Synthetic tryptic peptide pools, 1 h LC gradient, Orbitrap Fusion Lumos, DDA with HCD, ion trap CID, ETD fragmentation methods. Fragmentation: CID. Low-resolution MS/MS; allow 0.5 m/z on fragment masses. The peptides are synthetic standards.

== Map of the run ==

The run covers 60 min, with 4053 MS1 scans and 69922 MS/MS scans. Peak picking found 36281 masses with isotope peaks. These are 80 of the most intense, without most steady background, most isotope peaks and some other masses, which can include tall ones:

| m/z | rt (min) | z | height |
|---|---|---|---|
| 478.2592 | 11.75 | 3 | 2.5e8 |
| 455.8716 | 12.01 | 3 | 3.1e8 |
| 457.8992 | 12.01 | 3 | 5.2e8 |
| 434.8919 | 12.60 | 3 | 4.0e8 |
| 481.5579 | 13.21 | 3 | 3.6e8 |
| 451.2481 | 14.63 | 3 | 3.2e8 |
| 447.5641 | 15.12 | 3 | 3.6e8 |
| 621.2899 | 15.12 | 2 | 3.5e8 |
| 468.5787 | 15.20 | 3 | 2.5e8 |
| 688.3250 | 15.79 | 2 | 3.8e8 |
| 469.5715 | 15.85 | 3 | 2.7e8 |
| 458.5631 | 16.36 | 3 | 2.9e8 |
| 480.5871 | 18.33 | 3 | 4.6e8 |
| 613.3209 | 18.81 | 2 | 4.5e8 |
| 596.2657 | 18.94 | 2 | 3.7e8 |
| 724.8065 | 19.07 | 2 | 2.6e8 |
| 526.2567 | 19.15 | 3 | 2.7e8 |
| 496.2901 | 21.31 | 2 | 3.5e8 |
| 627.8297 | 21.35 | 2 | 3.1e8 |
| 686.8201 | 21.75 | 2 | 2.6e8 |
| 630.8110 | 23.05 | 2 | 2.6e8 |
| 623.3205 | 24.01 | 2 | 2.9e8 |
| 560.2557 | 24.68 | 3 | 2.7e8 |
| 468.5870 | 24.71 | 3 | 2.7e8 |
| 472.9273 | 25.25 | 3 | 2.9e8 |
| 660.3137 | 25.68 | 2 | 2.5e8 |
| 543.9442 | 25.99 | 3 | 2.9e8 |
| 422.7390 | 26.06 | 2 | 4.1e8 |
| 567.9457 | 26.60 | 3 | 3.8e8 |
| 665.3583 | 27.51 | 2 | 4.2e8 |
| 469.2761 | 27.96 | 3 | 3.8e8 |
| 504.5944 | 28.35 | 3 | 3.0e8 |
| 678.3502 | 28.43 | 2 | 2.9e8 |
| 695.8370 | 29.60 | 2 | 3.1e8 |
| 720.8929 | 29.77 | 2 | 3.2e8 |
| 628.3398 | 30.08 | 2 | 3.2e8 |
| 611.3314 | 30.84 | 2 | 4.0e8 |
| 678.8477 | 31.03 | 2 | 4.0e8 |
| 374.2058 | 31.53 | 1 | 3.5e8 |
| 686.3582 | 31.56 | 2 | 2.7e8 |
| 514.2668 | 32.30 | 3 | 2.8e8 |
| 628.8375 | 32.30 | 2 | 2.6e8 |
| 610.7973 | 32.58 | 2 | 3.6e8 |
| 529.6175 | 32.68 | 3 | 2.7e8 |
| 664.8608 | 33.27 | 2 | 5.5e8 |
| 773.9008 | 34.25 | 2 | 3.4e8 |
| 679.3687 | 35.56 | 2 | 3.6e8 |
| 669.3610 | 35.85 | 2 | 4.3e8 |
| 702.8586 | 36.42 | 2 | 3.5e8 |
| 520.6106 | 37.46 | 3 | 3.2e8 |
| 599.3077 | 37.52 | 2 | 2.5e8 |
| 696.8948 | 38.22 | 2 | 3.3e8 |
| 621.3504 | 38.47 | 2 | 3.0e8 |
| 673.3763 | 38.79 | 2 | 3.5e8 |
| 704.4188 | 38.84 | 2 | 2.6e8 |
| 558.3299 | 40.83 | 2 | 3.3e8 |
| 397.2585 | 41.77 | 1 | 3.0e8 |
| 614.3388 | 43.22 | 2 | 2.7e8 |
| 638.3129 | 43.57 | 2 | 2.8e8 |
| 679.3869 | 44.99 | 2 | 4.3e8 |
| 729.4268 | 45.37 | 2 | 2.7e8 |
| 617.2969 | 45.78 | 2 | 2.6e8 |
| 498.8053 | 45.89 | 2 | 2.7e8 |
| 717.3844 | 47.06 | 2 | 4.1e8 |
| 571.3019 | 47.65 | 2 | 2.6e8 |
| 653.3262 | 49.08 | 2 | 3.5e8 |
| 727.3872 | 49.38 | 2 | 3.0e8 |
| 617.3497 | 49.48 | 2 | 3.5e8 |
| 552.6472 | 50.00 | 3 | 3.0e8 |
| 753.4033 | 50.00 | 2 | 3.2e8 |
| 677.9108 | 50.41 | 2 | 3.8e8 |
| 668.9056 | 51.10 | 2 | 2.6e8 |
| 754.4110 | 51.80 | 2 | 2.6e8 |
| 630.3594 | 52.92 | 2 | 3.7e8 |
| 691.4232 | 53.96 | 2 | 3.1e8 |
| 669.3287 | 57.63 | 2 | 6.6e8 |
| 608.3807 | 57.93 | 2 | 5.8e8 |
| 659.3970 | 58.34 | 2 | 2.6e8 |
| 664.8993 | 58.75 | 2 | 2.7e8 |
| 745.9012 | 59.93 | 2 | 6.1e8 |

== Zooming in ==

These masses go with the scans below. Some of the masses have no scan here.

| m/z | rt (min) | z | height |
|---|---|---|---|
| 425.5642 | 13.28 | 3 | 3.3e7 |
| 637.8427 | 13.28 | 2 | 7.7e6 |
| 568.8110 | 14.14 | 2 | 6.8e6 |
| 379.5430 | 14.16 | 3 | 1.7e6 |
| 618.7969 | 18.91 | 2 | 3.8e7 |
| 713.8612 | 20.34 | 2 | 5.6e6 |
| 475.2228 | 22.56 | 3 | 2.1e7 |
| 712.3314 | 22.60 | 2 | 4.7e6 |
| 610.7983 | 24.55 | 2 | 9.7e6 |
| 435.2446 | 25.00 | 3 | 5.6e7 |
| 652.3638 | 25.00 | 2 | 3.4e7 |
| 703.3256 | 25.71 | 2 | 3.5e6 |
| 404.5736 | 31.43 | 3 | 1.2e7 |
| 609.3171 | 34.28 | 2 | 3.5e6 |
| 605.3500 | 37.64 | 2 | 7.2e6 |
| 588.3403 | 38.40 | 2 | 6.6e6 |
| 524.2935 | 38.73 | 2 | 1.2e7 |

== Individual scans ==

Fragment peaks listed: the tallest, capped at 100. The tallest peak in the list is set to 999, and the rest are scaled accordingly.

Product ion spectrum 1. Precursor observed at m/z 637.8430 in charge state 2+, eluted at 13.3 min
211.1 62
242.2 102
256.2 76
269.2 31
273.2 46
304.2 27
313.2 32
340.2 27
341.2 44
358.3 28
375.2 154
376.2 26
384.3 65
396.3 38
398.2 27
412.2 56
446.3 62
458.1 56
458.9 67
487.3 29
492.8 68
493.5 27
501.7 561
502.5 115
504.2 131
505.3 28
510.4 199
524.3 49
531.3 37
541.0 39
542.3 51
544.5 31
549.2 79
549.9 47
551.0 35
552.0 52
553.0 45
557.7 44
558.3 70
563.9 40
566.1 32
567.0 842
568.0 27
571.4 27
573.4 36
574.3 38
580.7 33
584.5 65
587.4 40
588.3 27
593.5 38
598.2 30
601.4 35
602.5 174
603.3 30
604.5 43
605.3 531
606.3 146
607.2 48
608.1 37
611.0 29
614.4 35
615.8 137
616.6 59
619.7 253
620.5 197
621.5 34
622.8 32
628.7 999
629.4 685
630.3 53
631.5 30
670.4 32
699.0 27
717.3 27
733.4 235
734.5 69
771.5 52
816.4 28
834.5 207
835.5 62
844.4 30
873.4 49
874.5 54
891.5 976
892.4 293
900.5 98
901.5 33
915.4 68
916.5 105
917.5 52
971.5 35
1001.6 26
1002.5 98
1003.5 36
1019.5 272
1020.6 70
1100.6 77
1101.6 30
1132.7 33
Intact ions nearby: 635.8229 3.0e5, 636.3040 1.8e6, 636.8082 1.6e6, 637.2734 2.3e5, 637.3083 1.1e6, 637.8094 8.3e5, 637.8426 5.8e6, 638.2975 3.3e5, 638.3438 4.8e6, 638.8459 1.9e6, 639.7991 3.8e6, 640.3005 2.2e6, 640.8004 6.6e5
Annotation: y2 304.2, y3 375.2, y4 504.2, y5 605.3, y6 733.4, y7 834.5, y8 891.5, y9 1019.5, y9 2+ 510.4, y10 1132.7, y10 2+ 567.0, y11 2+ 602.5, b3 256.2, b4 384.3, b6 542.3, b7 670.4, b8 771.5, b9 900.5, b10 971.5, b11 1100.6, y4-NH3 487.3, y7-H2O 816.4, y8-H2O 873.4, y8-NH3 874.5, y9-H2O 1001.6, y9-NH3 1002.5, b6-H2O 524.3, parent-H2O 2+ 628.7, y3 isotope 376.2, y4 isotope 505.3, y5 isotope 606.3, y6 isotope 734.5, y7 isotope 835.5, y8 isotope 892.4, b9 isotope 901.5, y9-NH3 isotope 1003.5, y9 isotope 1020.6, b11 isotope 1101.6
Plausible peptides:
1. AALQGTKTEAER: 99%

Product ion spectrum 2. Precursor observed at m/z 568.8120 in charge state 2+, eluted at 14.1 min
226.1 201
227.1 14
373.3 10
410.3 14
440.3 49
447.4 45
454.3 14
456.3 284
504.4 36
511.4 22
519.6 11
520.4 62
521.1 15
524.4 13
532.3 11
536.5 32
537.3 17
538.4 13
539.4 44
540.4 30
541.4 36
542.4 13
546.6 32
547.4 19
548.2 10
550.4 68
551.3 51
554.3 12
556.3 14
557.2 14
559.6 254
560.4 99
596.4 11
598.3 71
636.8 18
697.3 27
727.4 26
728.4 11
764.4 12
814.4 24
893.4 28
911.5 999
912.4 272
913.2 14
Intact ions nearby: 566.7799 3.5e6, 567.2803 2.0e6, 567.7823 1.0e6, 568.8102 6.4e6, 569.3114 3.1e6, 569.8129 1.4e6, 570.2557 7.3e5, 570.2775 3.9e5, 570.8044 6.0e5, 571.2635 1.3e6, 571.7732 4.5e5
Annotation: y4 440.3, y5 541.4, y6 598.3, y7 727.4, y8 814.4, y9 911.5, y9 2+ 456.3, y10 2+ 520.4, b2 226.1, b5 539.4, b7 697.3, y9-H2O 893.4, y9-H2O 2+ 447.4, parent-H2O 2+ 559.6, y5 isotope 542.4, y7 isotope 728.4, y9 isotope 912.4
Plausible peptides:
1. PKPSEGTPAPR: 99%

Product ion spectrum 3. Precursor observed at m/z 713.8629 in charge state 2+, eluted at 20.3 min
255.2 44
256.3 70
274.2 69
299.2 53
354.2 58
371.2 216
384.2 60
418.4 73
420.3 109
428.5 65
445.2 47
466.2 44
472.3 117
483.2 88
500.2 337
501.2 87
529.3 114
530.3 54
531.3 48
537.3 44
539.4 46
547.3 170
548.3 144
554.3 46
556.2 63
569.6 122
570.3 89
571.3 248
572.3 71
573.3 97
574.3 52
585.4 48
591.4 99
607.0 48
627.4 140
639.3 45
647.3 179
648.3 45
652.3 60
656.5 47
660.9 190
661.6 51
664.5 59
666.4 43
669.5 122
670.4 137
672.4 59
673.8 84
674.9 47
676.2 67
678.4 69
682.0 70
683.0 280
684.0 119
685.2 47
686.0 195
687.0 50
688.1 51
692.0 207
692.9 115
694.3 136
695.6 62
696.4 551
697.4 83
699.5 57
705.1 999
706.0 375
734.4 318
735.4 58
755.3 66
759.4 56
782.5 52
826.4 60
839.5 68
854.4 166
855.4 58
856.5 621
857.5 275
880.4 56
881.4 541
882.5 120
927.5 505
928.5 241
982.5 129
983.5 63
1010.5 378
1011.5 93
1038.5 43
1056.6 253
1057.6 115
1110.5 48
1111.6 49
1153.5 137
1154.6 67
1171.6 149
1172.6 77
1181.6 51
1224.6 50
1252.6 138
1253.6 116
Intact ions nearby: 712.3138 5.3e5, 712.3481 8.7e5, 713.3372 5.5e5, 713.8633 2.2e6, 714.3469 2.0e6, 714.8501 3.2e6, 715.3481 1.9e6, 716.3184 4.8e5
Annotation: y4 445.2, y5 573.3, y6 672.4, y7 759.4, y8 856.5, y9 927.5, y10 1056.6, y11 1171.6, b2 256.3, b3 371.2, b4 500.2, b5 571.3, b7 755.3, b8 854.4, b9 982.5, b10 1110.5, b11 1181.6, b11 2+ 591.4, b12 1252.6, y3-H2O 299.2, y8-NH3 839.5, y10-H2O 1038.5, b3-NH3 354.2, b4-NH3 483.2, b5-NH3 554.3, a4 472.3, a8 826.4, a12 1224.6, parent-H2O 2+ 705.1, b4 isotope 501.2, b5 isotope 572.3, b8 isotope 855.4, y8 isotope 857.5, y9 isotope 928.5, b9 isotope 983.5, y10 isotope 1057.6, y11 isotope 1172.6, b12 isotope 1253.6
Plausible peptides:
1. [+42.0106]-GRDEAPSVQQAAR: 85%

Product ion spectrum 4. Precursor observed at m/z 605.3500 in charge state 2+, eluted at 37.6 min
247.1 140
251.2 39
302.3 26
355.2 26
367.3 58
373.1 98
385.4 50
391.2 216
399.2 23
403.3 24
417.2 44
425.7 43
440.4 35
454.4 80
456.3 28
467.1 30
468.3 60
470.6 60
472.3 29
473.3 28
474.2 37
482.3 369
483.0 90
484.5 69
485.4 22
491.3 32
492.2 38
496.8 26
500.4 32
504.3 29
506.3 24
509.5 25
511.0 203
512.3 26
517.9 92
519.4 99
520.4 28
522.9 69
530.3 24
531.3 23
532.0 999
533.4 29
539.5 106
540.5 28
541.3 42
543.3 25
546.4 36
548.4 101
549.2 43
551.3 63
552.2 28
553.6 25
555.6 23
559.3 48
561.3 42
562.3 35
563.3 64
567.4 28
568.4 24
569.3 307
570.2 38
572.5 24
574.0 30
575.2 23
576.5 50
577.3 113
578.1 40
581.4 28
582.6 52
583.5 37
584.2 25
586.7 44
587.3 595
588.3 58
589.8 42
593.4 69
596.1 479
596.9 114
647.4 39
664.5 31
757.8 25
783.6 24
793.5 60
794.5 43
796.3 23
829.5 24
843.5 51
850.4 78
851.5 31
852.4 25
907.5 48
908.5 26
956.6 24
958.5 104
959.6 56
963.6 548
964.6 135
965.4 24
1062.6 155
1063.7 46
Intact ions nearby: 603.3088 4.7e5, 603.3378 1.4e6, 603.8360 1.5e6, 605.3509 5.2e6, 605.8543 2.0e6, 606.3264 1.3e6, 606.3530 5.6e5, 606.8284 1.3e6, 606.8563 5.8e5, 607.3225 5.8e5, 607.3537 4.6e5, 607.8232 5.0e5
Annotation: y2 247.1, y4 417.2, y8 843.5, y9 956.6, b3 367.3, b5 563.3, b6 664.5, b7 793.5, b8 850.4, b9 963.6, b9 2+ 482.3, b10 1062.6, b10 2+ 532.0, parent-H2O 2+ 596.1, b8 isotope 851.5, b9 isotope 964.6, b10 isotope 1063.7
Plausible peptides:
1. RPLPVTEGLVE: 98%

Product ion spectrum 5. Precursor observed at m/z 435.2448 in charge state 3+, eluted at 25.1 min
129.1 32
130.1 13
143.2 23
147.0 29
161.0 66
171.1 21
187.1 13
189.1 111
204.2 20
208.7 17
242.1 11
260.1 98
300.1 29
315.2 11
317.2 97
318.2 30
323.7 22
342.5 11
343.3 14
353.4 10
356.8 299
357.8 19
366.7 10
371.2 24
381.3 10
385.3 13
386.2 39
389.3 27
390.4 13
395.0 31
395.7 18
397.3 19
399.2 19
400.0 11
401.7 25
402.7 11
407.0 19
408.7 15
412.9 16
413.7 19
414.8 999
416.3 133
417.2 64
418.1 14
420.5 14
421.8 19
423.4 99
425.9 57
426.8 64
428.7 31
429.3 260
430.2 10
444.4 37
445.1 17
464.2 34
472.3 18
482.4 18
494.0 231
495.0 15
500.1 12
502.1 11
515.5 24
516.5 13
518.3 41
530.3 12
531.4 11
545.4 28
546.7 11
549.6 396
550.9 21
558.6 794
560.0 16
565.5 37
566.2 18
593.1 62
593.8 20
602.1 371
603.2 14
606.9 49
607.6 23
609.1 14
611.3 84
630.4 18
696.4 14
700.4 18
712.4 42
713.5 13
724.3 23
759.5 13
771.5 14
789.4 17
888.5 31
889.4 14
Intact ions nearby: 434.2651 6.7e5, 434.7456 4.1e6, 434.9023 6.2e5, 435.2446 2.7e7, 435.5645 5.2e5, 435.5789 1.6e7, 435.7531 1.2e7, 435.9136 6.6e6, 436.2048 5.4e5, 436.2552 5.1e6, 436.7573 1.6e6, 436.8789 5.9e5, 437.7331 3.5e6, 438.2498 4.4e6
Annotation: y1 147.0, y3 317.2, y4 416.3, y5 515.5, y8 2+ 444.4, y9 2+ 494.0, y10 2+ 558.6, y11 2+ 602.1, b2 189.1, b5 545.4, b8 888.5, b10 2+ 550.9, y1-H2O 129.1, y10-H2O 2+ 549.6, b2-H2O 171.1, a2 161.0, parent-H2O 3+ 429.3, b8 isotope 889.4
Plausible peptides:
1. TSEVKEDVVLGK: 99%

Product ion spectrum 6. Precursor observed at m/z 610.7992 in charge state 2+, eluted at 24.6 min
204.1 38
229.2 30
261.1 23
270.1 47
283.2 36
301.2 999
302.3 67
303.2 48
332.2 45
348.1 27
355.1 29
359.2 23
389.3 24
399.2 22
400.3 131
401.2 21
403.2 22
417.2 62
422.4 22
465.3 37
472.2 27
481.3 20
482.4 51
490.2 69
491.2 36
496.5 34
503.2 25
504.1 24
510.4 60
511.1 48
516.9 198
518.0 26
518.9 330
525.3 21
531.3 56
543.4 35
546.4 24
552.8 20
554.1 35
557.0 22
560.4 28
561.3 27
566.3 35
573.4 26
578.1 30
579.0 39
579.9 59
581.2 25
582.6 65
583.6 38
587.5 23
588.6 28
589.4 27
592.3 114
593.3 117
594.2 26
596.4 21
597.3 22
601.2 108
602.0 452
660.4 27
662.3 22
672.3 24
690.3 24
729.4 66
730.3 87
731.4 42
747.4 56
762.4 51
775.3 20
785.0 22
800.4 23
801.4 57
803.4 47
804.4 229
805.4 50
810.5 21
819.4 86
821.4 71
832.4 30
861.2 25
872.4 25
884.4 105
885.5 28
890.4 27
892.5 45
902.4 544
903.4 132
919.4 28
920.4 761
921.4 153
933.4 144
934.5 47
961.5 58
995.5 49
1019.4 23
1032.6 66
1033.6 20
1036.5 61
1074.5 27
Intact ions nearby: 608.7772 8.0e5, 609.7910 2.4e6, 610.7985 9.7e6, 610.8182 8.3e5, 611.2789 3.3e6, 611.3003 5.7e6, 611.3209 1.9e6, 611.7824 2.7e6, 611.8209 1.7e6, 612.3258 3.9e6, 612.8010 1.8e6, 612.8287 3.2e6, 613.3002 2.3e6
Annotation: y2 204.1, y3 301.2, y4 400.3, y5 531.3, y6 660.4, y7 747.4, y8 804.4, y9 933.4, y10 1032.6, y10 2+ 516.9, b4 417.2, b7 690.3, b8 821.4, b9 920.4, b11 1074.5, y3-H2O 283.2, y7-H2O 729.4, y7-NH3 730.3, b3-H2O 270.1, b4-H2O 399.2, b7-H2O 672.3, b8-H2O 803.4, b9-H2O 902.4, a4 389.3, parent-H2O 2+ 602.0, y4 isotope 401.2, y7-NH3 isotope 731.4, y8 isotope 805.4, b9-H2O isotope 903.4, b9 isotope 921.4, y9 isotope 934.5, y10 isotope 1033.6
Plausible peptides:
1. TSVEGSEMVPGK: 99%

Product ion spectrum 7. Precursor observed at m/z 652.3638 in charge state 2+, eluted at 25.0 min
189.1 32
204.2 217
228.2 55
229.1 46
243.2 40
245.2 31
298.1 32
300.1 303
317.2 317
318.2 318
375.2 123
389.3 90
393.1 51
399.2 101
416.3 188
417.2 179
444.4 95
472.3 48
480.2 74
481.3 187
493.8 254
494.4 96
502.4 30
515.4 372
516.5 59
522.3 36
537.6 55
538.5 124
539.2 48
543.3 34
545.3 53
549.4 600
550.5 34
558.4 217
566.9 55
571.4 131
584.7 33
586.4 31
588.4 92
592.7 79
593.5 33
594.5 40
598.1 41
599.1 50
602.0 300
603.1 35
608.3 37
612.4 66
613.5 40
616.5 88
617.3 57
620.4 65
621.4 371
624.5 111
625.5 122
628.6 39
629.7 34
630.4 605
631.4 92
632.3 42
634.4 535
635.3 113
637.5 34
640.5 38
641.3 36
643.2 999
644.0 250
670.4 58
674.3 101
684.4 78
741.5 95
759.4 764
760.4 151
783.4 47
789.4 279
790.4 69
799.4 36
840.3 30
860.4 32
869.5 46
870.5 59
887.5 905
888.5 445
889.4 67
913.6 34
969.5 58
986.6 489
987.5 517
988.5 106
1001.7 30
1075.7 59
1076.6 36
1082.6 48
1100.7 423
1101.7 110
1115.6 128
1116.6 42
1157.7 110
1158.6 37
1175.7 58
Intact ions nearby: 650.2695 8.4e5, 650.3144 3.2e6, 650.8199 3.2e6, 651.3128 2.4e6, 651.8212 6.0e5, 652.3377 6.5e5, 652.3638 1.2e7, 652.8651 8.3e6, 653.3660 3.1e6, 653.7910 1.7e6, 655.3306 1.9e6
Same neutral mass as scan 5, at another charge and at about the same time. Recurring here: scan 5's b5, y3, y4, y5, y8 2+, y9 2+, y10 2+ and y11 2+.
Annotation: y2 204.2, y3 317.2, y4 416.3, y5 515.4, y6 630.4, y7 759.4, y8 887.5, y8 2+ 444.4, y9 986.6, y9 2+ 493.8, y10 1115.6, y10 2+ 558.4, y11 2+ 602.0, b2 189.1, b3 318.2, b4 417.2, b5 545.3, b6 674.3, b7 789.4, b9 987.5, b10 1100.7, b11 1157.7, y6-H2O 612.4, y7-H2O 741.5, y8-H2O 869.5, b3-H2O 300.1, b4-H2O 399.2, b10-H2O 1082.6, a8 860.4, parent-H2O 2+ 643.2, y5 isotope 516.5, y6 isotope 631.4, y7 isotope 760.4, b7 isotope 790.4, b9 isotope 988.5, b10 isotope 1101.7, y10 isotope 1116.6, b11 isotope 1158.6
Plausible peptides:
1. TSEVKEDVVLGK: 99%

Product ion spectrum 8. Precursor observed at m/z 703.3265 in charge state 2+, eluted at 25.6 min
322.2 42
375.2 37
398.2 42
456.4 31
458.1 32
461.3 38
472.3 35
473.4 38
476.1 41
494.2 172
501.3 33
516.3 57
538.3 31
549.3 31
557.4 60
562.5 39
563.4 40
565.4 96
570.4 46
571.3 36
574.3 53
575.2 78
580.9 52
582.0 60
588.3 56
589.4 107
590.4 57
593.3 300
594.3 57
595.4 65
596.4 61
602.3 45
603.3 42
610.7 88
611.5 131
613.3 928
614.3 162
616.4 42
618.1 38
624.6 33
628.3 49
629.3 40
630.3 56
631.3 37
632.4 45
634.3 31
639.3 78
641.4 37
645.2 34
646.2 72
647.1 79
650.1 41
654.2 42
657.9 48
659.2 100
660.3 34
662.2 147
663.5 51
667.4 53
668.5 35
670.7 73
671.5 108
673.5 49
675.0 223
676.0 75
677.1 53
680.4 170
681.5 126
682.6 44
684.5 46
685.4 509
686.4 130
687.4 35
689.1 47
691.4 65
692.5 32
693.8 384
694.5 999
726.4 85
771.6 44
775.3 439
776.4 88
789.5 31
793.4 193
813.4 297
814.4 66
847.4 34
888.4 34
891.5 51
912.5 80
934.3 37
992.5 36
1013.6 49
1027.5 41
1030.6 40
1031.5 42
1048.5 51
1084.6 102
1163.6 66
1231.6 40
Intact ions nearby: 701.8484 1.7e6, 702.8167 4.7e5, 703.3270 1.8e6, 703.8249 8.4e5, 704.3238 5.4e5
Annotation: y4 516.3, y5 613.3, y6 726.4, y7 813.4, y8 912.5, y9 1027.5, y10 1084.6, y11 2+ 611.5, b3 322.2, b5 494.2, b6 593.3, b7 680.4, b8 793.4, b12 1231.6, b5-H2O 476.1, b6-H2O 575.2, b7-H2O 662.2, b8-H2O 775.3, parent-H2O 2+ 694.5, b6 isotope 594.3, y5 isotope 614.3, b8-H2O isotope 776.4, y7 isotope 814.4
Plausible peptides:
1. S[-18.0106]DHGDVSLPPEDR: 50%
2. SD[-18.0106]HGDVSLPPEDR: 40%
Positional isomers that this scan does not fully resolve.

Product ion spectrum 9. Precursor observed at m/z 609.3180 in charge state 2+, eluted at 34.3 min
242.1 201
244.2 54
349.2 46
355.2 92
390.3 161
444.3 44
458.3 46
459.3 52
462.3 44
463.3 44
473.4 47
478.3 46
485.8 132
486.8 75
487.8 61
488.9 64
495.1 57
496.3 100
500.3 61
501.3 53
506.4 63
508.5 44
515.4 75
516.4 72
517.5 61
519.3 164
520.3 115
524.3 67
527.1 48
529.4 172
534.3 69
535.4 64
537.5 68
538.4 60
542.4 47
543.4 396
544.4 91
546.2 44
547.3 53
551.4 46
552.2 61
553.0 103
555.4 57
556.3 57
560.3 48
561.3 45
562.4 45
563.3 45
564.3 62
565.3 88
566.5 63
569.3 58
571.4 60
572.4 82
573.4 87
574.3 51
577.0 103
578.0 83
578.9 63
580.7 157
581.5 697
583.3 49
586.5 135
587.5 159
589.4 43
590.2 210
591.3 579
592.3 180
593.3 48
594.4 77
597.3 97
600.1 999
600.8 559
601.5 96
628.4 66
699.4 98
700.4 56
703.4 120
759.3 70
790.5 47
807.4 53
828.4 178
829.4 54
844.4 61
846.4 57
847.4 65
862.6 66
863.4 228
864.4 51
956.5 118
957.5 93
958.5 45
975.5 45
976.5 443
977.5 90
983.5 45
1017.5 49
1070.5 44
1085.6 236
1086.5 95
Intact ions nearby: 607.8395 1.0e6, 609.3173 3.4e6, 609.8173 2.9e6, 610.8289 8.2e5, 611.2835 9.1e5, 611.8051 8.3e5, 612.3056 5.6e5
Annotation: y3 390.3, y4 519.3, y5 590.2, y6 703.4, y7 863.4, y8 976.5, y9 2+ 553.0, b2 242.1, b3 355.2, b4 515.4, b5 628.4, b6 699.4, b7 828.4, b8 956.5, b9 1085.6, b9 2+ 543.4, y7-NH3 846.4, parent-H2O 2+ 600.1, b6 isotope 700.4, b7 isotope 829.4, y7 isotope 864.4, y8 isotope 977.5
Plausible peptides:
1. LQLC[+57.0215]LAEKEN: 99%

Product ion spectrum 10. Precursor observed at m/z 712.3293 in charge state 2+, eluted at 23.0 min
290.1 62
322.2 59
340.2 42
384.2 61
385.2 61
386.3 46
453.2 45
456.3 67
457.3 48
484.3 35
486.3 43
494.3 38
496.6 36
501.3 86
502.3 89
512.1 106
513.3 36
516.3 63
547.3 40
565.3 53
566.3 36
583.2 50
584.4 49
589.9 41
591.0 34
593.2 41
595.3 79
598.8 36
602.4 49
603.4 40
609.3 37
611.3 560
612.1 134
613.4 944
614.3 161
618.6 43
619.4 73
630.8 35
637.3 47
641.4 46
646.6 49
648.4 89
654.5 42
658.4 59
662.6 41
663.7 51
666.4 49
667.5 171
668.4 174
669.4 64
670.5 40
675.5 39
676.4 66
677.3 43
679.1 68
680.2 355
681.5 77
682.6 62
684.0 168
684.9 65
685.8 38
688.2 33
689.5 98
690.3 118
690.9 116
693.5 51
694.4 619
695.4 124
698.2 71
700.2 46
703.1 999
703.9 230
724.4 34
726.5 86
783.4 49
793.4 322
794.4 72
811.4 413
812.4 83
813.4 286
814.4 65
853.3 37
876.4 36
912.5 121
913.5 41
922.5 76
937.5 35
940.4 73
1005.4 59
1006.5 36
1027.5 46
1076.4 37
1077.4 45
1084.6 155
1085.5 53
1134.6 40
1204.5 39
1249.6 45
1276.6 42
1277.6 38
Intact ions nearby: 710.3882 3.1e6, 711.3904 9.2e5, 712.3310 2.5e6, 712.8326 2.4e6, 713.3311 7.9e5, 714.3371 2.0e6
Annotation: y2 290.1, y4 516.3, y5 613.4, y6 726.5, y7 813.4, y8 912.5, y9 1027.5, y10 1084.6, b3 340.2, b5 512.1, b6 611.3, b7 698.2, b8 811.4, b10 1005.4, b11 1134.6, b12 1249.6, y5-H2O 595.3, b3-H2O 322.2, b6-H2O 593.2, b7-H2O 680.2, b8-H2O 793.4, a5 484.3, a6 583.2, a8 783.4, parent-H2O 2+ 703.1, b5 isotope 513.3, y5 isotope 614.3, b8-H2O isotope 794.4, b8 isotope 812.4, y7 isotope 814.4, y8 isotope 913.5, b10 isotope 1006.5, y10 isotope 1085.5
Plausible peptides:
1. SDHGDVSLPPEDR: 99%

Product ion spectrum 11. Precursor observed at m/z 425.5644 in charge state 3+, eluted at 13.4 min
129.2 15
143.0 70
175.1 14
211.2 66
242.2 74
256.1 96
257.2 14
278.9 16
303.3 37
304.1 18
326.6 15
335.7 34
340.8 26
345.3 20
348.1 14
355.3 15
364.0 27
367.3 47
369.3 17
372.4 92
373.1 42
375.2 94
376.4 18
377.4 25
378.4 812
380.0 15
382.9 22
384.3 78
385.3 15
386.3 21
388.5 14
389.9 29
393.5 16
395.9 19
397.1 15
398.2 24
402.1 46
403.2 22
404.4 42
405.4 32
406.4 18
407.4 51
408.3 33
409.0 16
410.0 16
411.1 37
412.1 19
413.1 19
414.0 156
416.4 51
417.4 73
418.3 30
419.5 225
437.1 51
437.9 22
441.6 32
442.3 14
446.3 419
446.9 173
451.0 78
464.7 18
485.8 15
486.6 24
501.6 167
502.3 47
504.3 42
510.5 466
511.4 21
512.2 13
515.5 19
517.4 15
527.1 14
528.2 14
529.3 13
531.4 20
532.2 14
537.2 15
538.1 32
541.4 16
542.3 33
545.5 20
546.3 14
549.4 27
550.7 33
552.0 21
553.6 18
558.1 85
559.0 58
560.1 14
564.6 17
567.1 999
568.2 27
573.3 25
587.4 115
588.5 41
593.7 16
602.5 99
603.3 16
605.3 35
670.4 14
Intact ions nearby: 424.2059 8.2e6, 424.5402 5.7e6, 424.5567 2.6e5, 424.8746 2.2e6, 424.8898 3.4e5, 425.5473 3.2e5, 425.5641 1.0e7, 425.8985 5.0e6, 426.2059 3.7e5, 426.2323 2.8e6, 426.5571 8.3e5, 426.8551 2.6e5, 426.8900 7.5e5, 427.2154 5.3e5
Same neutral mass as scan 1, at another charge and at about the same time. The peaks in common include scan 1's b3, b4, y3, y4, y5, y9 2+, y10 2+ and y11 2+.
Annotation: y3 375.2, y4 504.3, y5 605.3, y8 2+ 446.3, y9 2+ 510.5, y10 2+ 567.1, y10 3+ 378.4, y11 2+ 602.5, b2 143.0, b3 256.1, b4 384.3, y10-H2O 2+ 558.1, y10-H2O 3+ 372.4, y9-H2O 2+ or y9-NH3 2+ 501.6, b4 isotope 385.3
Plausible peptides:
1. AALQGTKTEAER: 99%

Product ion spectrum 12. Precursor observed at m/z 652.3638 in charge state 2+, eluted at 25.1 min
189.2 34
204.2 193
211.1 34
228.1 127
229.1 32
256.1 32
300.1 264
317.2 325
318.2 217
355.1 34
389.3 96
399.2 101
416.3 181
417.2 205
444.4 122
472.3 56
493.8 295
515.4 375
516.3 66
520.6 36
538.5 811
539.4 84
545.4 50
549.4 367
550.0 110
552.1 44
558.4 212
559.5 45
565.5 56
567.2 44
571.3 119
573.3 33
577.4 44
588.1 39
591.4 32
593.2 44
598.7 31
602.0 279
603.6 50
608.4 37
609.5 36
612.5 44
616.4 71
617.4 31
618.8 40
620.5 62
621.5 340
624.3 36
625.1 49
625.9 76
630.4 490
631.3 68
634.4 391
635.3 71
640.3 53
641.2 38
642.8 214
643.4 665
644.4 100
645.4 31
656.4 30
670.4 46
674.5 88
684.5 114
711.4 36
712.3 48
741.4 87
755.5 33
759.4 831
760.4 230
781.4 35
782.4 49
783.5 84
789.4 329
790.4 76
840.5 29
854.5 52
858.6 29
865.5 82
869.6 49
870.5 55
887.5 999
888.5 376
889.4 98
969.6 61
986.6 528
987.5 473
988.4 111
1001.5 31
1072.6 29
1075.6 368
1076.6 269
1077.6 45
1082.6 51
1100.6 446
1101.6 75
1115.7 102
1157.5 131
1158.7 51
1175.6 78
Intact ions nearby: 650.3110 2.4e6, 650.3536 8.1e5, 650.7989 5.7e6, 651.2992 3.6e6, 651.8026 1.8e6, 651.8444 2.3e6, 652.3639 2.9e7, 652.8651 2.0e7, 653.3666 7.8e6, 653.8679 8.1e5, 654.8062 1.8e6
Same precursor as scan 7 and at about the same time. Recurring here: that scan's y7, y8, y8 2+, y9, y9 2+, y10, y10 2+ and y11 2+.
Annotation: y2 204.2, y3 317.2, y4 416.3, y5 515.4, y6 630.4, y7 759.4, y8 887.5, y8 2+ 444.4, y9 986.6, y9 2+ 493.8, y10 1115.7, y10 2+ 558.4, y11 2+ 602.0, b2 189.2, b3 318.2, b4 417.2, b5 545.4, b6 674.5, b7 789.4, b10 1100.6, b11 1157.5, y6-H2O 612.5, y7-H2O 741.4, y8-H2O 869.6, b3-H2O 300.1, b4-H2O 399.2, b6-H2O 656.4, b10-H2O 1082.6, a4 389.3, a10 1072.6, parent-H2O 2+ 643.4, y5 isotope 516.3, y6 isotope 631.3, y7 isotope 760.4, b7 isotope 790.4, b10 isotope 1101.6, b11 isotope 1158.7
Plausible peptides:
1. TSEVKEDVVLGK: 99%

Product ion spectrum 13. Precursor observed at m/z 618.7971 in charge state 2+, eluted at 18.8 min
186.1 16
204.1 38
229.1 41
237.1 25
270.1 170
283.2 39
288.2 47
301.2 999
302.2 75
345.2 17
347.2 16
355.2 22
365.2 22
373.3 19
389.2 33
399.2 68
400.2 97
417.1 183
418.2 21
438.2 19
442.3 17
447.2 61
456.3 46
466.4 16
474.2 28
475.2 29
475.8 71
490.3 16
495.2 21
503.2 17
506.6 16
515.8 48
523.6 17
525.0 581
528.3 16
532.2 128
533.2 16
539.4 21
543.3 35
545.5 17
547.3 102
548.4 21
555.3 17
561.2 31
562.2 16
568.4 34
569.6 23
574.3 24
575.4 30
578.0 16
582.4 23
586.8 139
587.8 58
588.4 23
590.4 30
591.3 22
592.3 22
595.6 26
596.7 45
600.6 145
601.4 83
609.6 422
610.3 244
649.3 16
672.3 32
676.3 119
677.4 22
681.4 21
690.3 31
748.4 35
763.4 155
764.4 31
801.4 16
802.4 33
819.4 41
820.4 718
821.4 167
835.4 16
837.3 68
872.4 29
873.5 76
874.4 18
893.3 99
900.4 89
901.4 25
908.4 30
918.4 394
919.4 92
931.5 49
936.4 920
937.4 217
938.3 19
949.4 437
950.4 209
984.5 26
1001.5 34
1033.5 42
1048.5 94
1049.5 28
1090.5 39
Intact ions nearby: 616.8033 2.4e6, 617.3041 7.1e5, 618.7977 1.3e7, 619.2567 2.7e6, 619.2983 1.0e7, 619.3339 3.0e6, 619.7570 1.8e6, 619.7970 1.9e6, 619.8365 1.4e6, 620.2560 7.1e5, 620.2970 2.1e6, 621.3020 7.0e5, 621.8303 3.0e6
Against scan 6, this peptide measures about 16.00 Da heavier. Shared peaks include that scan's b4, b7, y2, y3 and y4. Moved by the same mass: scan 6's b8 to 837.3, b9 to 936.4, b11 to 1090.5, y5 to 547.3, y6 to 676.3.
Annotation: y2 204.1, y3 301.2, y4 400.2, y5 547.3, y6 676.3, y7 763.4, y8 820.4, y9 949.4, y9 2+ 475.2, y10 1048.5, y10 2+ 525.0, b3 288.2, b4 417.1, b5 474.2, b6 561.2, b7 690.3, b8 837.3, b9 936.4, b10 1033.5, b11 1090.5, y3-H2O 283.2, y8-H2O 802.4, y9-H2O 931.5, b3-H2O 270.1, b4-H2O 399.2, b5-H2O 456.3, b6-H2O 543.3, b7-H2O 672.3, b8-H2O 819.4, b9-H2O 918.4, a4 389.2, a9 908.4, parent-H2O 2+ 609.6, b4 isotope 418.2, y5 isotope 548.4, y6 isotope 677.4, y7 isotope 764.4, y8 isotope 821.4, b9-H2O isotope 919.4, b9 isotope 937.4, y9 isotope 950.4, y10 isotope 1049.5
Plausible peptides:
1. TSVEGSEM[+15.9949]VPGK: 99%

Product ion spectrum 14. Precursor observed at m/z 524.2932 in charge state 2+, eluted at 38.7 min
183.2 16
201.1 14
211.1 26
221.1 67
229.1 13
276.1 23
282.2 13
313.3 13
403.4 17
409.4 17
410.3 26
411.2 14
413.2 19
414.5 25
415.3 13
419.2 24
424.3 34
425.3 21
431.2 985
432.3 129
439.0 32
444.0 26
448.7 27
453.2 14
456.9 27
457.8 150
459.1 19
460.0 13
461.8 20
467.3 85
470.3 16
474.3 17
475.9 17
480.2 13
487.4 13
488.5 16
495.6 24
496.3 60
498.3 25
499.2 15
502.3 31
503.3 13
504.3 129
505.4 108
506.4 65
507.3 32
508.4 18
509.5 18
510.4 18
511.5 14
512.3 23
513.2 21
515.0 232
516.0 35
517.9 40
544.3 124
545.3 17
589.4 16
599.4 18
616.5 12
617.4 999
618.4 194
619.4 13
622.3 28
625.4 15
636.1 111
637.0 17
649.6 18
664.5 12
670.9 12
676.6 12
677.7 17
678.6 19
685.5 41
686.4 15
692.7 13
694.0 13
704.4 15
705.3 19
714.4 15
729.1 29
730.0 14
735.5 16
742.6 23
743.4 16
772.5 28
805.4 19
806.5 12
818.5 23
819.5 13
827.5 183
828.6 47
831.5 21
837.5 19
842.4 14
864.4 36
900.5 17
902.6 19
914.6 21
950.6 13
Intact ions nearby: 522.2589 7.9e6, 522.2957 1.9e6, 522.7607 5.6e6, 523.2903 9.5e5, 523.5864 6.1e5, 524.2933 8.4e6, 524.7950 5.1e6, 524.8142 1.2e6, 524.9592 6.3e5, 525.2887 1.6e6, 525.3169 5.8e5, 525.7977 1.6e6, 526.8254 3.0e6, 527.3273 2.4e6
Annotation: y2 221.1, y4 431.2, y5 544.3, y7 772.5, b2 276.1, b4 504.3, b5 617.4, b7 827.5, b8 914.6, b8 2+ 457.8, y4 isotope 432.3, y5 isotope 545.3, b5 isotope 618.4, b7 isotope 828.6
Plausible peptides:
1. FKEVIPISD: 99%

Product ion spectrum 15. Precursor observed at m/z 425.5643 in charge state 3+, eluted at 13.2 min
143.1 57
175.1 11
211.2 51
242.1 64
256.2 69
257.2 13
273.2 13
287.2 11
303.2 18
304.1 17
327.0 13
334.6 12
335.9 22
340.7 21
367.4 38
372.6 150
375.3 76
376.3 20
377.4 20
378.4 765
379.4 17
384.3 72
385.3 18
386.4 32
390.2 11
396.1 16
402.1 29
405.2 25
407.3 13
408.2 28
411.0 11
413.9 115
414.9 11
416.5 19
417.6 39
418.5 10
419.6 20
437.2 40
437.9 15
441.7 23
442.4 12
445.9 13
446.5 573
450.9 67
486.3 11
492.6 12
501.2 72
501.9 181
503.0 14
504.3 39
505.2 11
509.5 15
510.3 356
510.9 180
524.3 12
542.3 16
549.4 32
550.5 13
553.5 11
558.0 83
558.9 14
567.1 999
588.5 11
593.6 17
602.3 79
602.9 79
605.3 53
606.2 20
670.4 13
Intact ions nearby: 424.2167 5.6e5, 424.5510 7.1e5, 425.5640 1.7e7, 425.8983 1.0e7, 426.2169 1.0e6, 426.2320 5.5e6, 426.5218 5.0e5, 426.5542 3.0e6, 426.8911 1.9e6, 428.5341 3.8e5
Same precursor as scan 11 and at about the same time. The peaks in common include that scan's y3, y4, y5, y8 2+, y9 2+, y10 2+, y10 3+ and y11 2+.
Annotation: y3 375.3, y4 504.3, y5 605.3, y8 2+ 446.5, y9 2+ 510.3, y10 2+ 567.1, y10 3+ 378.4, y11 2+ 602.3, b2 143.1, b3 256.2, b4 384.3, b7 2+ 335.9, b8 2+ 386.4, b9 2+ 450.9, y10-H2O 2+ 558.0, y10-H2O 3+ or y10-NH3 3+ 372.6, y3 isotope 376.3, b4 isotope 385.3, y4 isotope 505.2, y5 isotope 606.2
Plausible peptides:
1. AALQGTKTEAER: 99%

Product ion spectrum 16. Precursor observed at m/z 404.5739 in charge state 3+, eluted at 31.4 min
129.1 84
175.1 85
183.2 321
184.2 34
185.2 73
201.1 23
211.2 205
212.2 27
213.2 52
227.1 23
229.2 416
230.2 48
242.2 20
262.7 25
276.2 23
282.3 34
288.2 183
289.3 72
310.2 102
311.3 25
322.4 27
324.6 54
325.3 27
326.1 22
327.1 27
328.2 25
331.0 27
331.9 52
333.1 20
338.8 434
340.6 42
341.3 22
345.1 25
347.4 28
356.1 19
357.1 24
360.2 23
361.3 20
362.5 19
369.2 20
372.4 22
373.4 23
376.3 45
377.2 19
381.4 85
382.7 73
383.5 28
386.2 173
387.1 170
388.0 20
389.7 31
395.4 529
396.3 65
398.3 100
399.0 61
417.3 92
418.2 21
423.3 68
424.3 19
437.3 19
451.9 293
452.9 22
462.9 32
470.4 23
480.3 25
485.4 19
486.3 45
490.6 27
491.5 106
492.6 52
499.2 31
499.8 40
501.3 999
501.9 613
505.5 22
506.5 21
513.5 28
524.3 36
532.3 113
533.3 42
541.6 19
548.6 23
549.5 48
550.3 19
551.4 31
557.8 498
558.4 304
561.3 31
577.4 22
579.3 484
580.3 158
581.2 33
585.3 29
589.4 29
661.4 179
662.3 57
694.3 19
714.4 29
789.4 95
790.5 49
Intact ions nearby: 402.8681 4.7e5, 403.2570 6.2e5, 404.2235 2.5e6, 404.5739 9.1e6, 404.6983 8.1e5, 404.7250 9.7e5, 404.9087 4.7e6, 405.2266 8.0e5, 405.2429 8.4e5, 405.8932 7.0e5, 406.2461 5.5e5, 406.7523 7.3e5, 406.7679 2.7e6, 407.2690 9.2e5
Annotation: y1 175.1, y2 288.2, y3 417.3, y4 532.3, y5 661.4, y6 789.4, y6 2+ 395.4, y7 2+ 451.9, y8 2+ 501.3, y9 2+ 557.8, b2 211.2, b3 310.2, b4 423.3, b5 551.4, b7 2+ 398.3, a2 183.2, y3 isotope 418.2, b4 isotope 424.3, y4 isotope 533.3, y5 isotope 662.3, y6 isotope 790.5
Plausible peptides:
1. PLVIKEDELR: 99%

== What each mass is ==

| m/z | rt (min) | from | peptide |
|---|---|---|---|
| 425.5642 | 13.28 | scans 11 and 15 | AALQGTKTEAER |
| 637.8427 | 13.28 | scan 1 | AALQGTKTEAER |
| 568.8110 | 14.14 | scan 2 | PKPSEGTPAPR |
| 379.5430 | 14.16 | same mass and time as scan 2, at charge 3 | PKPSEGTPAPR |
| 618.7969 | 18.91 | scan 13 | TSVEGSEM[+15.9949]VPGK |
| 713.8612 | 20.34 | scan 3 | [+42.0106]-GRDEAPSVQQAAR |
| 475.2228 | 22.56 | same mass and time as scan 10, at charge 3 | SDHGDVSLPPEDR |
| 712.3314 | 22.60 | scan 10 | SDHGDVSLPPEDR |
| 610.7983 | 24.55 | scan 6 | TSVEGSEMVPGK |
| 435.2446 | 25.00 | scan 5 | TSEVKEDVVLGK |
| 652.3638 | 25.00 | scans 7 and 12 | TSEVKEDVVLGK |
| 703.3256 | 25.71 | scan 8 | S[-18.0106]DHGDVSLPPEDR (site uncertain) |
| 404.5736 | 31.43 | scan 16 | PLVIKEDELR |
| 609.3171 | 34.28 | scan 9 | LQLC[+57.0215]LAEKEN |
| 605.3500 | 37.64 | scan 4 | RPLPVTEGLVE |
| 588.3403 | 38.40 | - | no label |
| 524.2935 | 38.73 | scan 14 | FKEVIPISD |